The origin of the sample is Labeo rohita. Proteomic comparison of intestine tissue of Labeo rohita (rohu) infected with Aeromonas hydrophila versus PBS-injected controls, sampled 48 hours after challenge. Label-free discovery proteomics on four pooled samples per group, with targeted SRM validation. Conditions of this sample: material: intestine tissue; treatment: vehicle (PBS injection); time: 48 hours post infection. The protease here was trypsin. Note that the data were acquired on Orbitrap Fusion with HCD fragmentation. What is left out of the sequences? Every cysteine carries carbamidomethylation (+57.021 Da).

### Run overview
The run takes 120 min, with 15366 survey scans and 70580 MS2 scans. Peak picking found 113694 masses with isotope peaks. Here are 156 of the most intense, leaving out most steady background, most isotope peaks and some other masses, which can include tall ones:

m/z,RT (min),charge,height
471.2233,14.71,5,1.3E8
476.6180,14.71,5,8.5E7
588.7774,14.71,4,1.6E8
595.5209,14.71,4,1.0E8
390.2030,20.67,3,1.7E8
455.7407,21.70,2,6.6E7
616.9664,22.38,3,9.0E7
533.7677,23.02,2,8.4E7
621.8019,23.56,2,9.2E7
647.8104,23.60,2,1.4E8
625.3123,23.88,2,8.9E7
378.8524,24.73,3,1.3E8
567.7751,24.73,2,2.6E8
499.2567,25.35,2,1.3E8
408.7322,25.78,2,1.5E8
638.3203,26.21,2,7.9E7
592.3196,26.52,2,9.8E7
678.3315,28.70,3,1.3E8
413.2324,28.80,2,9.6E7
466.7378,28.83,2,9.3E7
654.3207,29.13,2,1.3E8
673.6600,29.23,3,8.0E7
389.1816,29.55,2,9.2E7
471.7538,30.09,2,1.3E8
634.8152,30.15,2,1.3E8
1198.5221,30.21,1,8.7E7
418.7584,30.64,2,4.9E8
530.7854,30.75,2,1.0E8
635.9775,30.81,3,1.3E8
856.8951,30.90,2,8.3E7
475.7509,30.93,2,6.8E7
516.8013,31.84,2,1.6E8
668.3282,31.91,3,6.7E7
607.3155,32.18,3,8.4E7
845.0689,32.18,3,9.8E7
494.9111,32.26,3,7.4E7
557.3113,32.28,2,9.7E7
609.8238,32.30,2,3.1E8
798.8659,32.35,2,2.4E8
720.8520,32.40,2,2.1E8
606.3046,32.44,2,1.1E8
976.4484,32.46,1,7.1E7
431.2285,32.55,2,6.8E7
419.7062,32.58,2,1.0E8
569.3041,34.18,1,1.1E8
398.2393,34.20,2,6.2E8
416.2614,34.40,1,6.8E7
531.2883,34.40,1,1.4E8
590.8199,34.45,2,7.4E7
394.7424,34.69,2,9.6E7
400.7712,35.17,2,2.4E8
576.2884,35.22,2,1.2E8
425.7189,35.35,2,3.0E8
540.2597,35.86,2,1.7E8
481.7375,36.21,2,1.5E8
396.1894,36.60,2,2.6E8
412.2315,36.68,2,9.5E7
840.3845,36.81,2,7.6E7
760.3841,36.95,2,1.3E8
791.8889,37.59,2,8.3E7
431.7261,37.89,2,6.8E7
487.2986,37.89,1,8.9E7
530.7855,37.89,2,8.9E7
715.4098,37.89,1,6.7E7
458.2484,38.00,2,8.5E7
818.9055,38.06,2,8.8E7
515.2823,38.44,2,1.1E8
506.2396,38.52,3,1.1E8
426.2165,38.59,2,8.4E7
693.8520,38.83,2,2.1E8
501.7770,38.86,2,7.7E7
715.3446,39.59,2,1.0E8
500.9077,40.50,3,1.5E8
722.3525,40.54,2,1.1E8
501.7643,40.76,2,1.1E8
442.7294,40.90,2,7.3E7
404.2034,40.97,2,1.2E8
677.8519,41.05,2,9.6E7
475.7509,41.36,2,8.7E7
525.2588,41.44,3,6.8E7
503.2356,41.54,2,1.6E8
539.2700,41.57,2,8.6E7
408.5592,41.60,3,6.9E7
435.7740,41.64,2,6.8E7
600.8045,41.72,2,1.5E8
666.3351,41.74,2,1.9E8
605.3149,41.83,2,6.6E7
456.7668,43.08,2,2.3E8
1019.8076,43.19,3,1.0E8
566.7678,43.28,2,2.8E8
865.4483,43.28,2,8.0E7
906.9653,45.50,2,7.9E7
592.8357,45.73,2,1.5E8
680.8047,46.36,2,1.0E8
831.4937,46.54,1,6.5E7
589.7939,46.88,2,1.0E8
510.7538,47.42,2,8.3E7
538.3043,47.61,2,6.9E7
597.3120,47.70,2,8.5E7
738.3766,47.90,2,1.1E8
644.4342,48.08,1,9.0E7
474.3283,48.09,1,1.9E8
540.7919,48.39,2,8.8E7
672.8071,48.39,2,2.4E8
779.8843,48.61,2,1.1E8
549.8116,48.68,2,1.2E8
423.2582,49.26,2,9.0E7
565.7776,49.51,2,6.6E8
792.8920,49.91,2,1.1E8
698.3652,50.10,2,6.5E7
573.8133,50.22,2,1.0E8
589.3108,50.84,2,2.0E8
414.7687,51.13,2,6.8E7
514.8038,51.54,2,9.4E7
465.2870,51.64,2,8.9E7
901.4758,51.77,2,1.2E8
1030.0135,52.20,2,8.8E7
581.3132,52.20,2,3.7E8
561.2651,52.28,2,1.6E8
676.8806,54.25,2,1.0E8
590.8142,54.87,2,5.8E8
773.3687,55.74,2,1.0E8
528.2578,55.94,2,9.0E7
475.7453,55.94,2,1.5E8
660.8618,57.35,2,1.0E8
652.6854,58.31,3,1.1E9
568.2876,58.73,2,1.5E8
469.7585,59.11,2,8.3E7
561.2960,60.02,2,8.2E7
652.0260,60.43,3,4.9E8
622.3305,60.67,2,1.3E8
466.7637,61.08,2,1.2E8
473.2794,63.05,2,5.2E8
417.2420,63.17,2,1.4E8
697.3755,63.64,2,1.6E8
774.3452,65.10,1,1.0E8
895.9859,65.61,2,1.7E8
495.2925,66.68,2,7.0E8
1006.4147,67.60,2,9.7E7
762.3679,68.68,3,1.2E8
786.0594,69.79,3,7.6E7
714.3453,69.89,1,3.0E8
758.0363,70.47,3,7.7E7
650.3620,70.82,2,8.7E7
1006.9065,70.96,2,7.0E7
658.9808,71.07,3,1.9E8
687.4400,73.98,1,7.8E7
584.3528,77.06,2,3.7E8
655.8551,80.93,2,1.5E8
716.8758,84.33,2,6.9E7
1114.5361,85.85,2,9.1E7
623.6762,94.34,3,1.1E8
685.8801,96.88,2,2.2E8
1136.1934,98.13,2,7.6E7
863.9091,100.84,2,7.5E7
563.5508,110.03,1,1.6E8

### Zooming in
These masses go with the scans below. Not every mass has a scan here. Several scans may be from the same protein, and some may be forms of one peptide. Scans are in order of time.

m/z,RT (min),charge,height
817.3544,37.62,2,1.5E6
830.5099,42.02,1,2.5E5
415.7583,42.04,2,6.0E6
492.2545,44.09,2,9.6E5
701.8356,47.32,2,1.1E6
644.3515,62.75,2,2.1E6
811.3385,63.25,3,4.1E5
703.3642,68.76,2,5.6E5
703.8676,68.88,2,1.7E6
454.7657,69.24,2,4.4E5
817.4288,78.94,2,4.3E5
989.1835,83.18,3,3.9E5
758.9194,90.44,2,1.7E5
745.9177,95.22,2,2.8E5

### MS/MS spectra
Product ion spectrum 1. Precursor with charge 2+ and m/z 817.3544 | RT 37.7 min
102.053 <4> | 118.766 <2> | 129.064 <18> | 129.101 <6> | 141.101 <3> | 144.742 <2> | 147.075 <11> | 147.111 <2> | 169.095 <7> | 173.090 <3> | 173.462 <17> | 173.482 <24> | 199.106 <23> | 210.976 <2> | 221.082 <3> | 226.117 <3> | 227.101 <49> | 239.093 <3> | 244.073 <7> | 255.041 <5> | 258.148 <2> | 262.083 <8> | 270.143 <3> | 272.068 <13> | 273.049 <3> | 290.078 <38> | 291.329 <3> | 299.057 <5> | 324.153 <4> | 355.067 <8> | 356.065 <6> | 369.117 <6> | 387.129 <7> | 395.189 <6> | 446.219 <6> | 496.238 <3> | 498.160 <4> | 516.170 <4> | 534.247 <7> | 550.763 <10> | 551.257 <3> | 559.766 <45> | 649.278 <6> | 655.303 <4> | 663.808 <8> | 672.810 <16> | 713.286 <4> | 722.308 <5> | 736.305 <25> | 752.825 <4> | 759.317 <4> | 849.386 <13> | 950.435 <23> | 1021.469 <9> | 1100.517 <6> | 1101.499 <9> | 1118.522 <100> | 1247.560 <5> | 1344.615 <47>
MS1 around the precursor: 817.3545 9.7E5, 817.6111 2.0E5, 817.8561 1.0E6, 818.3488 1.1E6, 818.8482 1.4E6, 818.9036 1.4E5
Peaks accounted for: y1 +K = 147.111, y5 = 534.247, y6 +D = 649.278, y7 +S = 736.305, y8 +L = 849.386, y9 +T = 950.435, y10 +A = 1021.469, y11 +P = 1118.522, y11 2+ = 559.766, y12 +E = 1247.560, y13 +P = 1344.615, y13 2+ = 672.810, y14 2+ +C = 752.825, b2 +EC = 290.078, b3 +P = 387.129, b4 +E = 516.170, y1-H2O = 129.101, y11-H2O = 1100.517, y11-NH3 = 1101.499, y11-H2O 2+ = 550.763, y11-NH3 2+ = 551.257, y13-H2O 2+ = 663.808, b2-H2O = 272.068, b3-H2O = 369.117, b4-H2O = 498.160, a1 = 102.053, a2 = 262.083, PA-CO internal = 141.101, PA internal = 169.095, AT internal = 173.090, PE-CO internal = 199.106, PE internal = 227.101, PAT internal = 270.143, PEP internal = 324.153, PEPA internal = 395.189, PEPAT internal = 496.238
Putative peptide: ECPEPATLSDENGSK
How sure: 99%
Source protein: Syncollin (ROHU_020512, A0A498MYD9)

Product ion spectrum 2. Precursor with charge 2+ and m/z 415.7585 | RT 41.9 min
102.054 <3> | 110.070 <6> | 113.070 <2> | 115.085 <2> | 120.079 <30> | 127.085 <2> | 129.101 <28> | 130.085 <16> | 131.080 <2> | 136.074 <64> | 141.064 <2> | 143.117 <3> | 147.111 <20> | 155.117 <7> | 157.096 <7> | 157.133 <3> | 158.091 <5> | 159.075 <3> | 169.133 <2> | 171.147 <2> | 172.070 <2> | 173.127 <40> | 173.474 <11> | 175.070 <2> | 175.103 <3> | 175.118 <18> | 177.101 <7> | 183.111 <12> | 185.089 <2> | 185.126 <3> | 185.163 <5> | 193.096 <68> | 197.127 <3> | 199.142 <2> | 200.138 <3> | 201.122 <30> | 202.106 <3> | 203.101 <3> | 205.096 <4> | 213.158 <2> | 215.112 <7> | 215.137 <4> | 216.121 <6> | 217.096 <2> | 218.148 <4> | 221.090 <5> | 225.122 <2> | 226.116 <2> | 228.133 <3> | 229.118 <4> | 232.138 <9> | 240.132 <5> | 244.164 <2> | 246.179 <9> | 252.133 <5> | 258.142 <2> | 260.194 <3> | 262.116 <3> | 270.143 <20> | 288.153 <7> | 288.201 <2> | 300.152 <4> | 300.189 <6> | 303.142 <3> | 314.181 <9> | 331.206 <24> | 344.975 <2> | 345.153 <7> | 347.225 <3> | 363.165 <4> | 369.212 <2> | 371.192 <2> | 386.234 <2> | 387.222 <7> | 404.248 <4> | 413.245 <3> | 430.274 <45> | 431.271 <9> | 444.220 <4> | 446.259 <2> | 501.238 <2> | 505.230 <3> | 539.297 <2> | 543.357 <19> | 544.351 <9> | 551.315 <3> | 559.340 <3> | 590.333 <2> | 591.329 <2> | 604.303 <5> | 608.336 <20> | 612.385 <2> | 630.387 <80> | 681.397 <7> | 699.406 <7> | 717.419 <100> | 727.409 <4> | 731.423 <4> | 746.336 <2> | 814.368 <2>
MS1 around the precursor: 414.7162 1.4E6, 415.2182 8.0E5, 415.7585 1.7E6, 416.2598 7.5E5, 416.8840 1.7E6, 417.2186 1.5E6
Peaks accounted for: y1 +R = 175.118, y2 +G = 232.138, y3 +V = 331.206, y4 +V = 430.274, y5 +L = 543.357, y6 +S = 630.387, y7 +S = 717.419, b2 +IS = 201.122, b3 +S = 288.153, y1-NH3 = 158.091, y2-NH3 = 215.112, y3-NH3 = 314.181, y4-NH3 = 413.245, y7-H2O = 699.406, b2-H2O = 183.111, b3-H2O = 270.143, a2 = 173.127, VG-CO internal = 129.101, VG internal = 157.096, VV-CO internal = 171.147, SS internal = 175.070, LV-CO internal = 185.163, VV internal = 199.142, LV internal = 213.158, SLV internal = 300.189, SSLV internal = 387.222
Putative peptide: ISSLVVGR
How sure: 99%
Source protein: Syncollin (ROHU_020512, A0A498MYD9)
Likely interfering peptide: GYGFGTVK (2+, m/z 414.72): y1 = 147.111, b2 = 221.090, y2 = 246.179, y3 = 347.225, y4 = 404.248, y5 = 551.315, y6 = 608.336

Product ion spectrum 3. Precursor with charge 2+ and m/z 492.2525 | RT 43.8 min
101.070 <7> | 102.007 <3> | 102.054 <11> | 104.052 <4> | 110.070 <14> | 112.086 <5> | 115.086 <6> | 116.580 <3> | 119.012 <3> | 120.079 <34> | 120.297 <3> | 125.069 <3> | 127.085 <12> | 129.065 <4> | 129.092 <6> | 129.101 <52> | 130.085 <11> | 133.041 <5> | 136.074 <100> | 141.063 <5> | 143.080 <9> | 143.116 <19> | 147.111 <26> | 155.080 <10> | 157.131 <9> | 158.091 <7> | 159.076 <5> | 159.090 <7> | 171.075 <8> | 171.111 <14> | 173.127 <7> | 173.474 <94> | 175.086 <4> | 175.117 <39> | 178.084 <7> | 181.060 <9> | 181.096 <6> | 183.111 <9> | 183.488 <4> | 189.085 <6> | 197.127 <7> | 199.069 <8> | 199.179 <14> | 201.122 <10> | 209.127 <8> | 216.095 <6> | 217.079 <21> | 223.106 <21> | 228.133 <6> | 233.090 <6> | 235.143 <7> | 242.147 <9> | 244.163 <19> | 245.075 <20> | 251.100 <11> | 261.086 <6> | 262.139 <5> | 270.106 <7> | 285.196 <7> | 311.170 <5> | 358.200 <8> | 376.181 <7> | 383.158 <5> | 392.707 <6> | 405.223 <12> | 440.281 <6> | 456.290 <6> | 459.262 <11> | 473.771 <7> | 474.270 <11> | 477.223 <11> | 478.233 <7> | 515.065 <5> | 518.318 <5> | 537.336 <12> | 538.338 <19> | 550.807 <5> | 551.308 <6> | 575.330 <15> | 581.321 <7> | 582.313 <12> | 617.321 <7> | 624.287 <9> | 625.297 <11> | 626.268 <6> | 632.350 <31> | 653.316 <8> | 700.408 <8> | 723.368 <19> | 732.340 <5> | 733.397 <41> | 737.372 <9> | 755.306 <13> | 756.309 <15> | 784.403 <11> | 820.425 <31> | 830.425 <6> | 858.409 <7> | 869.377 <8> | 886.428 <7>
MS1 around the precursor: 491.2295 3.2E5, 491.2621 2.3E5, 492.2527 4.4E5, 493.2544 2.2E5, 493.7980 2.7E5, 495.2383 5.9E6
Peaks accounted for: y1 +R = 175.117, y3 +VM = 405.223, y5 +GI = 575.330, y6 +G = 632.350, y7 +T = 733.397, y8 +S = 820.425, b2 +YS = 251.100, y1-NH3 = 158.091, y7-H2O 2+ = 358.200, b2-H2O = 233.090, a2 = 223.106, TGG internal = 216.095, GGI internal = 228.133, immonium M = 104.052, immonium R-NH3 = 112.086, immonium Y = 136.074
Putative peptide: YSTGGIVMR
How sure: 99%
Source protein: Tapasin-related-like protein (ROHU_016403, A0A498NJV6)

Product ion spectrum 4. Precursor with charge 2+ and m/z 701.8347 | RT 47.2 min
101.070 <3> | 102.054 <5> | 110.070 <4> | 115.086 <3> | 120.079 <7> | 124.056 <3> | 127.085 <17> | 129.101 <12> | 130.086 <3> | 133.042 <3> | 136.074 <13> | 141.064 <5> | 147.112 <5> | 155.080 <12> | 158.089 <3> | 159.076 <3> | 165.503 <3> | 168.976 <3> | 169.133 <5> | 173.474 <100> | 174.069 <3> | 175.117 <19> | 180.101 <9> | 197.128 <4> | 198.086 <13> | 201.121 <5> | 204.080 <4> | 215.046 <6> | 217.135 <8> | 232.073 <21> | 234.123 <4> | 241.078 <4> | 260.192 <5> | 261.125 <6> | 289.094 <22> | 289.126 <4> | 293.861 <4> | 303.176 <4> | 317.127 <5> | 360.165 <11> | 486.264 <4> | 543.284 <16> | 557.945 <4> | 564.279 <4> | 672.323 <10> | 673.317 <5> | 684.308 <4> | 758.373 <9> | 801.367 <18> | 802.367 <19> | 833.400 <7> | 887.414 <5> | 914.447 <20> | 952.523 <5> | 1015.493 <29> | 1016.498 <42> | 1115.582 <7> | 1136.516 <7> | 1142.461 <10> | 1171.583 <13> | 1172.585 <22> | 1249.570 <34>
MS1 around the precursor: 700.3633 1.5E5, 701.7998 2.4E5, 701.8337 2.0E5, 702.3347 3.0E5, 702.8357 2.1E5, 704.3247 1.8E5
Peaks accounted for: y1 +R = 175.117, y4 +PVD = 486.264, y5 +G = 543.284, y6 +E = 672.323, y7 +E = 801.367, y8 +I = 914.447, y9 +T = 1015.493, y11 +GV = 1171.583, b2 +AC = 232.073, b3 +G = 289.094, y1-NH3 = 158.089, a2 = 204.080, CGV internal = 317.127, immonium E = 102.054, immonium C(cam) = 133.042
Putative peptide: ACGVTIEEGPVDR
How sure: 99%
Source protein: Glyoxalase domain-containing protein 5 (ROHU_006026, A0A498N8L5)

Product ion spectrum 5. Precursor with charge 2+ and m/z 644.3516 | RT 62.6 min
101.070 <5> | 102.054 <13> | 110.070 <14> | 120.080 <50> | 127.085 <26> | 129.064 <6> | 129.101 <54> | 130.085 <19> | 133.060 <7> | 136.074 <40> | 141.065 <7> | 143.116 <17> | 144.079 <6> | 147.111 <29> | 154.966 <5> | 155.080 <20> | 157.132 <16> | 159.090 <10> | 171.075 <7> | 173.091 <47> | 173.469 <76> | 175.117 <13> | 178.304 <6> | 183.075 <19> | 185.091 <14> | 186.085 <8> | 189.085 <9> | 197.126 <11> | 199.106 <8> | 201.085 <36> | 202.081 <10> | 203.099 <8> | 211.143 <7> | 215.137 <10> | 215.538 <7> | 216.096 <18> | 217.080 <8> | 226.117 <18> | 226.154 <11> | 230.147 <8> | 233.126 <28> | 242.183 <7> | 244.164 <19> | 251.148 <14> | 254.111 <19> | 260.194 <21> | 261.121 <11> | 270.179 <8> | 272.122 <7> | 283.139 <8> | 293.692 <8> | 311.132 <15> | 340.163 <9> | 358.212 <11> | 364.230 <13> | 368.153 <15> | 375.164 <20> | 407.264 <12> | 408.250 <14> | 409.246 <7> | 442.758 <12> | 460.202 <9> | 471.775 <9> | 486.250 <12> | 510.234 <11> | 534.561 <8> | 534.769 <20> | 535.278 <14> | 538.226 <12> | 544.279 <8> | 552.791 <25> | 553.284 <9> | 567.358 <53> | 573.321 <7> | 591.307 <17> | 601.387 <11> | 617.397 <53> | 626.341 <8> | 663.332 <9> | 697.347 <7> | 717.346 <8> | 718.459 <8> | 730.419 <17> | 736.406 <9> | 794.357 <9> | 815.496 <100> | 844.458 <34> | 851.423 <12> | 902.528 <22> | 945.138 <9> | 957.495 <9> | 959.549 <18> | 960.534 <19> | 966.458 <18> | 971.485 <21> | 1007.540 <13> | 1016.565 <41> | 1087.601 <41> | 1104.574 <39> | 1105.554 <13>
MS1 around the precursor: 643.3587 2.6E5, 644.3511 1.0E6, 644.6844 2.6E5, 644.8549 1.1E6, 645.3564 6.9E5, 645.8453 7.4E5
Peaks accounted for: y1 +K = 147.111, y2 +L = 260.194, y3 +F = 407.264, y5 +PL = 617.397, y7 +PT = 815.496, y7 2+ = 408.250, y8 +S = 902.528, y9 +G = 959.549, y10 +G = 1016.565, y11 +A = 1087.601, b2 +EA = 201.085, b3 +A = 272.122, y1-H2O = 129.101, y1-NH3 = 130.085, y2-H2O = 242.183, y8-H2O 2+ = 442.758, b2-H2O = 183.075, b3-H2O = 254.111, b4-H2O = 311.132, b5-H2O = 368.153, a1 = 102.054, a2 = 173.091, AGG internal = 186.085, GGS internal = 202.081, PLF internal = 358.212, immonium F = 120.080
Putative peptide: EAAGGSPTPLFLK
How sure: 99%
Source protein: Tapasin-related-like protein (ROHU_016403, A0A498NJV6)

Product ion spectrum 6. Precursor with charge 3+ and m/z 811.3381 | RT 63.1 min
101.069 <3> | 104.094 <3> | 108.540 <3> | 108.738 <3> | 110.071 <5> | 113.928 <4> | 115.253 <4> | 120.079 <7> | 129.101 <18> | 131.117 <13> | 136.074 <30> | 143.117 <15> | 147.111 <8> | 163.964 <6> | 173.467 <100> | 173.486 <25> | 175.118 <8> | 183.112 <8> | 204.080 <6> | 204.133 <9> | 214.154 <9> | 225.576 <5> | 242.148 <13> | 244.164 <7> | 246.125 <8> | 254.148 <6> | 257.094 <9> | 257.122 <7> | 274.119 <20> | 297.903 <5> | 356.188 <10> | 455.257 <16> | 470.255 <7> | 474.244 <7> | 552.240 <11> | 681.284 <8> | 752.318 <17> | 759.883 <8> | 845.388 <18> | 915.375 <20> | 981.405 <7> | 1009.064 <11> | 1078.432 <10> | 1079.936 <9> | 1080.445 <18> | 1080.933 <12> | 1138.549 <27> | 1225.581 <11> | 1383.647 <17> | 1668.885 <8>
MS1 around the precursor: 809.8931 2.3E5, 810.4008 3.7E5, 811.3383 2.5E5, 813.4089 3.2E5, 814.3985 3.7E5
Peaks accounted for: y1 +K = 147.111, y2 +G = 204.133, y5 +SCT = 552.240, y6 +E = 681.284, y7 +A = 752.318, y8 +Y = 915.375, y9 +Y = 1078.432, y18 2+ = 1079.936, b2 +LC = 274.119, y1-H2O = 129.101, a2 = 246.125, immonium Q = 101.069, immonium H = 110.071, immonium F = 120.079, immonium Y = 136.074, y18 2+ isotope = 1080.445
Putative peptide: LCAQMFEHSSYYYAESCTGK
How sure: 90%
Source protein: Syncollin (ROHU_020512, A0A498MYD9)

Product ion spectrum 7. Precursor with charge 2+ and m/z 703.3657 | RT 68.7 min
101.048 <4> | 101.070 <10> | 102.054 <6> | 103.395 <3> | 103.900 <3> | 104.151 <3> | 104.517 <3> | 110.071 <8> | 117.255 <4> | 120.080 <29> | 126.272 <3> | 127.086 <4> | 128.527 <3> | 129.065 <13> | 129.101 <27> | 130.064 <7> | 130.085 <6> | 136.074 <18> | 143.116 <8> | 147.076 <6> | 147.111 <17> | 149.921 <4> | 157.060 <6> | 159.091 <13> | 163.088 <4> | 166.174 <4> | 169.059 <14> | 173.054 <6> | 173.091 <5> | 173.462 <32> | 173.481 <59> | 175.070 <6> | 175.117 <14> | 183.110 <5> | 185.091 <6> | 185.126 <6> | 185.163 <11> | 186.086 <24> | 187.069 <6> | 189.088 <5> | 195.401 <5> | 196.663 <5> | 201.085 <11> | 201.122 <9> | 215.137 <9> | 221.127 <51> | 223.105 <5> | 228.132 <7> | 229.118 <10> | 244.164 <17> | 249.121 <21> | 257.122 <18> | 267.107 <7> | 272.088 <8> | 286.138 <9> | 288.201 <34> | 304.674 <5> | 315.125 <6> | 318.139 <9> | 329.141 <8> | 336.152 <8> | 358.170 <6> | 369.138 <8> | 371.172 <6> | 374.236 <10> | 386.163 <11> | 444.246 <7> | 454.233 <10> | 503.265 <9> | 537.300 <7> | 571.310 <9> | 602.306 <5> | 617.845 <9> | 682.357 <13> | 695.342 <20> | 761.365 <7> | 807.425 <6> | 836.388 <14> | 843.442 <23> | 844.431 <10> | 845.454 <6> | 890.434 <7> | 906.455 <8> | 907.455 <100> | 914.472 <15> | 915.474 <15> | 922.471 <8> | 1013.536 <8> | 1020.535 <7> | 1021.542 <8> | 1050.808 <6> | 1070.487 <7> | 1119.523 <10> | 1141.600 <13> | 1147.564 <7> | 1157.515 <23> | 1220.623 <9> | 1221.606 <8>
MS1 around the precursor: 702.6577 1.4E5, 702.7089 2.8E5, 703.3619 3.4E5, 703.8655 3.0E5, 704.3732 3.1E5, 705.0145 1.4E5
Peaks accounted for: y1 +K = 147.111, y3 +NL = 374.236, y4 +Y = 537.300, y7 +PCL = 907.455, y7 2+ = 454.233, y8 +I = 1020.535, y10 +AE = 1220.623, b2 +GQ = 186.086, b3 +A = 257.122, b4 +E = 386.163, y1-H2O = 129.101, y1-NH3 = 130.085, y7-NH3 = 890.434, y10-NH3 2+ = 602.306, b2-NH3 = 169.059, b4-NH3 = 369.138, a4 = 358.170, QAE internal = 329.141, IPC internal = 371.172, immonium Q = 101.070, immonium E = 102.054, immonium Y = 136.074, y8 isotope = 1021.542
Putative peptide: GQAEIPCLYNLK
How sure: 85%
Source protein: Cell surface glyco MUC18-like isoform X1 (ROHU_006343, A0A498N568)

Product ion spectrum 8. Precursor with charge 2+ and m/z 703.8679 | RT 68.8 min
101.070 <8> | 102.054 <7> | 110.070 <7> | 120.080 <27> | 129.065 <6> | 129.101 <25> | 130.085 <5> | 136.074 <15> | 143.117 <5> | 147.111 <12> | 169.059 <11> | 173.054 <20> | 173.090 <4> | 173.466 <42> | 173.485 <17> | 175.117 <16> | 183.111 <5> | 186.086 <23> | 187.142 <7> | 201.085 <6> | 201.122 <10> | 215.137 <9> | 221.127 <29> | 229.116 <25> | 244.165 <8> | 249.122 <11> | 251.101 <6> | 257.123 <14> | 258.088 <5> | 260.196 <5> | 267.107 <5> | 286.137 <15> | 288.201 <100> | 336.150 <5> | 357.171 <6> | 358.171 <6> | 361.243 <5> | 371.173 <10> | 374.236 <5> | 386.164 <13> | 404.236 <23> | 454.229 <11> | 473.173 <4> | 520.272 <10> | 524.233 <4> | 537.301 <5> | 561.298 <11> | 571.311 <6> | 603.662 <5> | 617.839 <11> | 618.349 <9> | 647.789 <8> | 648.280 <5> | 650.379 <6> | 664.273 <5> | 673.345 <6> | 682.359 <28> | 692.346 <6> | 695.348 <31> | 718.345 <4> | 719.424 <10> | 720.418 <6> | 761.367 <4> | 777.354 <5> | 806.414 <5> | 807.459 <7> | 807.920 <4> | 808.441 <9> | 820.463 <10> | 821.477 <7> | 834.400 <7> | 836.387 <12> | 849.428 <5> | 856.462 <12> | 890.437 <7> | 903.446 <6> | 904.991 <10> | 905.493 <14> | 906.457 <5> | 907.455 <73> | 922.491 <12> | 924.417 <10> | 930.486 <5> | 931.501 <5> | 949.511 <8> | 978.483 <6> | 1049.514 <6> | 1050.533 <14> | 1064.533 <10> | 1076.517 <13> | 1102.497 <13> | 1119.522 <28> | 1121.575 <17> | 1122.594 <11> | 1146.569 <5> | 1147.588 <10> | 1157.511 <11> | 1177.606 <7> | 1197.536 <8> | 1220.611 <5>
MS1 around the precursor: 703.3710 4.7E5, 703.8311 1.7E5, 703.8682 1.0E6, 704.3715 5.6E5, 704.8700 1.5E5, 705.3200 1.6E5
Peaks accounted for: y1 +K = 147.111, y2 +L = 260.196, y3 +N = 374.236, y4 +Y = 537.301, y5 +L = 650.379, y7 +PC = 907.455, y7 2+ = 454.229, y10 +AEI = 1220.611, b2 +GQ = 186.086, b3 +A = 257.123, b4 +E = 386.164, y1-H2O = 129.101, y1-NH3 = 130.085, y4-NH3 = 520.272, y7-NH3 = 890.437, b2-NH3 = 169.059, a4 = 358.171, immonium Q = 101.070, immonium E = 102.054, immonium Y = 136.074
Putative peptide: GQAEIPCLYNLK with an M+1 precursor
How sure: 90%
Source protein: Cell surface glyco MUC18-like isoform X1 (ROHU_006343, A0A498N568)

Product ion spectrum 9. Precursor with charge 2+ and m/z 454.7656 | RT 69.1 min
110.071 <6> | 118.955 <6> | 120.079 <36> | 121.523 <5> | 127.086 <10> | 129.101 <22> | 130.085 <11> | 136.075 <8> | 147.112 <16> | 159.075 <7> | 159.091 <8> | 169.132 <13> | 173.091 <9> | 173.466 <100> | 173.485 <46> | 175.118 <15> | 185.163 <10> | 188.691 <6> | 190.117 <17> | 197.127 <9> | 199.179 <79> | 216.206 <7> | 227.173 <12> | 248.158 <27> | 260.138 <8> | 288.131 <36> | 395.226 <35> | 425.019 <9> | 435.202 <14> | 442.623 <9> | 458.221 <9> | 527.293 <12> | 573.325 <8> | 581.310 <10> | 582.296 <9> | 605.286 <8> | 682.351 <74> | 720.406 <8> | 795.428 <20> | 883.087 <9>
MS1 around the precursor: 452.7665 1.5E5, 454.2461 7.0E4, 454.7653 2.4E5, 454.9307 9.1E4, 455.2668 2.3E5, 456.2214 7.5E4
Peaks accounted for: y1 +K = 147.112, y2 +T = 248.158, y3 +F = 395.226, y5 +TW = 682.351, y6 +I = 795.428, b2 +II = 227.173, y1-H2O = 129.101, y1-NH3 = 130.085, a2 = 199.179, TW-CO internal = 260.138, TW internal = 288.131, TWF internal = 435.202, immonium F = 120.079, immonium W = 159.091
Putative peptide: IITWFTK
How sure: 99%
Source protein: Cell surface glyco MUC18-like isoform X1 (ROHU_006343, A0A498N568)

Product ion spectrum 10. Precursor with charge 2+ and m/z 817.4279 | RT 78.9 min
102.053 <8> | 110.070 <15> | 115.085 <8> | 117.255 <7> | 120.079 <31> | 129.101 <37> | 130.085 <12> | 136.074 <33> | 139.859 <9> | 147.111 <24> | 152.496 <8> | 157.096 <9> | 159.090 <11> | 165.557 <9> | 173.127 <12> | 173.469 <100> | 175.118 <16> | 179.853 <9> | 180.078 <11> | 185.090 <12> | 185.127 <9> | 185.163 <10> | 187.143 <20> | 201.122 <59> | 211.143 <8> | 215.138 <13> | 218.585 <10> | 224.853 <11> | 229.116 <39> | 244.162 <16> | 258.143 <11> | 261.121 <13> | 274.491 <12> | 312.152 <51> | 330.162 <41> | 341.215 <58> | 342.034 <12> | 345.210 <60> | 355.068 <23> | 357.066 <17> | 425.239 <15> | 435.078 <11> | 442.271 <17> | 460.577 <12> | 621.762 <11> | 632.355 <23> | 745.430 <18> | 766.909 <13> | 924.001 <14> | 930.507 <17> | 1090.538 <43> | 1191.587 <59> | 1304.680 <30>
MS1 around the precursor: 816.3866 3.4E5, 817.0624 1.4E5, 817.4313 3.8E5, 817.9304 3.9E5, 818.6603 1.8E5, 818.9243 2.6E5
Peaks accounted for: y1 +K = 147.111, y3 +PT = 345.210, y6 +SSL = 632.355, y7 +L = 745.430, y9 +NA = 930.507, y10 +C = 1090.538, y11 +T = 1191.587, y12 +L = 1304.680, b2 +DL = 229.116, b3 +T = 330.162, y1-H2O = 129.101, y1-NH3 = 130.085, b3-H2O = 312.152, b4-H2O = 425.239, a2 = 201.122, AL internal = 185.127, LT-CO internal = 187.143, LP internal = 211.143, LT internal = 215.138
Putative peptide: DLTLTCNALSSLPTK
How sure: 99%
Source protein: Cell surface glyco MUC18-like isoform X1 (ROHU_006343, A0A498N568)

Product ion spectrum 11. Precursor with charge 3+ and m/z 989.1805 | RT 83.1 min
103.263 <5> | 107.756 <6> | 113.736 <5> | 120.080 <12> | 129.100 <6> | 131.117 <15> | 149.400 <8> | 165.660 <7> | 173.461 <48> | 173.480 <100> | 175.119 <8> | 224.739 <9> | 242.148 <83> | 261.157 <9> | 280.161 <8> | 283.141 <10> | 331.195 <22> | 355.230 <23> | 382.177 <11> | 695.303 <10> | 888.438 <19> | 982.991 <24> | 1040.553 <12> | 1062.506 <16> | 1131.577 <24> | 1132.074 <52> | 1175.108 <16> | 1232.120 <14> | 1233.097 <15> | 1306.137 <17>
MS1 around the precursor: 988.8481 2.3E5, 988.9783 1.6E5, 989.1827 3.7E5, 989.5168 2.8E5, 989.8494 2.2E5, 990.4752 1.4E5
Peaks accounted for: y3 +PSK = 331.195, y9 = 888.438, y19 2+ = 982.991, y22 2+ +PSL = 1131.577, y24 2+ +NS = 1232.120, b2 +LQ = 242.148, b3 +I = 355.230, y1-H2O = 129.100, IF internal = 261.157, immonium F = 120.080, y22 2+ isotope = 1132.074
Putative peptide: LQIFNSPSLPVIEETHTGISVNAGEPSK with an M+1 precursor
How sure: 45%
Competing matches: LQIFN[Deamidated]SPSLPVIEETHTGISVNAGEPSK 40%
Source protein: Cell surface glyco MUC18-like isoform X1 (ROHU_006343, A0A498N568)

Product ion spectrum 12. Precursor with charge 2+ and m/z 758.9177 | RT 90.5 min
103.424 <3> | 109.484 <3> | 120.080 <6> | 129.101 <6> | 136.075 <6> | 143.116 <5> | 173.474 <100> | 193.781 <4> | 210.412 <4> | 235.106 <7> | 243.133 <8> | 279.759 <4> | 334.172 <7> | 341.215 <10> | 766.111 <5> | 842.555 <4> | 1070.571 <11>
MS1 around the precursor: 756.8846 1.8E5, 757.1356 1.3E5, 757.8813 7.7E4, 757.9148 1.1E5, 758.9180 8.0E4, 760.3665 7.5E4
Peaks accounted for: y9 = 1070.571, b2 +SF = 235.106, b3 +V = 334.172, y1-H2O = 129.101, immonium F = 120.080
Putative peptide: SFVLPEEIIQDVK
How sure: 55%
Source protein: Elongation factor 1-alpha 2 (ROHU_017424, A0A498NGF9), if the peptide is right

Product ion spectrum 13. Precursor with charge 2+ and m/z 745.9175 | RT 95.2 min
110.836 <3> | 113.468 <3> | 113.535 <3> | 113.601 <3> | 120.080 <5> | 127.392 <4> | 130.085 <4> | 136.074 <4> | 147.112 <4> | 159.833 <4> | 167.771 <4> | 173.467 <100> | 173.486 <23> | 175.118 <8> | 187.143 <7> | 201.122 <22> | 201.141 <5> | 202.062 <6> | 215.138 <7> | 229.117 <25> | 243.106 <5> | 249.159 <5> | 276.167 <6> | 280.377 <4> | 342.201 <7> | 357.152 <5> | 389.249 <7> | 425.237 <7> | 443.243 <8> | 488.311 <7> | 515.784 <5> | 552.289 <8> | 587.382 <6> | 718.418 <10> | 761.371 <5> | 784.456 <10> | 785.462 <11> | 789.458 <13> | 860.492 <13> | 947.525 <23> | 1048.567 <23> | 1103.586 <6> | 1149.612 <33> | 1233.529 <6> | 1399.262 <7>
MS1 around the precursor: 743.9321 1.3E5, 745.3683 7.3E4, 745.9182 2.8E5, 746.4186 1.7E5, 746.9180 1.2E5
Peaks accounted for: y1 +R = 175.118, y2 +T = 276.167, y3 +L = 389.249, y4 +V = 488.311, y5 +V = 587.382, y6 +M = 718.418, y7 +A = 789.458, y8 +A = 860.492, y9 +S = 947.525, y10 +T = 1048.567, y11 +T = 1149.612, b2 +DL = 229.117, b3 +L = 342.201, b4 +T = 443.243, y10-H2O 2+ = 515.784, b4-H2O = 425.237, a2 = 201.122, LT-CO internal = 187.143, LT internal = 215.138
Putative peptide: DLLTTSAAMVVLTR
How sure: 99%
Source protein: Tapasin-related-like protein (ROHU_016403, A0A498NJV6)

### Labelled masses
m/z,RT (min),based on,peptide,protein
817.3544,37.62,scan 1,ECPEPATLSDENGSK,Syncollin (A0A498MYD9)
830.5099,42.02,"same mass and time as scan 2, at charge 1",ISSLVVGR,Syncollin (A0A498MYD9)
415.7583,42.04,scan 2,ISSLVVGR,Syncollin (A0A498MYD9)
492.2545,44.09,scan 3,YSTGGIVMR,Tapasin-related-like protein (A0A498NJV6)
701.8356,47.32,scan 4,ACGVTIEEGPVDR,Glyoxalase domain-containing protein 5 (A0A498N8L5)
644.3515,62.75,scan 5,EAAGGSPTPLFLK,Tapasin-related-like protein (A0A498NJV6)
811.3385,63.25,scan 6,LCAQMFEHSSYYYAESCTGK,Syncollin (A0A498MYD9)
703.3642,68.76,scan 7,GQAEIPCLYNLK,Cell surface glyco MUC18-like isoform X1 (A0A498N568)
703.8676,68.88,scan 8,GQAEIPCLYNLK with an M+1 precursor,Cell surface glyco MUC18-like isoform X1 (A0A498N568)
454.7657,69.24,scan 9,IITWFTK,Cell surface glyco MUC18-like isoform X1 (A0A498N568)
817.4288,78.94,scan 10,DLTLTCNALSSLPTK,Cell surface glyco MUC18-like isoform X1 (A0A498N568)
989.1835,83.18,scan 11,LQIFNSPSLPVIEETHTGISVNAGEPSK with an M+1 precursor (uncertain),Cell surface glyco MUC18-like isoform X1 (A0A498N568)
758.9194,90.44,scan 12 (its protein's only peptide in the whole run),SFVLPEEIIQDVK (uncertain),"Elongation factor 1-alpha 2 (A0A498NGF9), if the peptide is right (rests on one peptide)"
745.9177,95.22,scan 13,DLLTTSAAMVVLTR,Tapasin-related-like protein (A0A498NJV6)

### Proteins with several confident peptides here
- Scans 1, 2 and 6: 3 peptides of Syncollin (ROHU_020512, A0A498MYD9). These scans cover residues 20-54 and 75-82 of its 131 residues.
- Scans 3, 5 and 13: 3 peptides of Tapasin-related-like protein (ROHU_016403, A0A498NJV6). These scans cover residues 99-107, 161-174 and 318-330 of its 433 residues.
- Scans 7, 8, 9, 10 and 11: 4 peptides of Cell surface glyco MUC18-like isoform X1 (ROHU_006343, A0A498N568). These scans cover residues 38-49, 54-60, 139-166 and 320-334 of its 572 residues.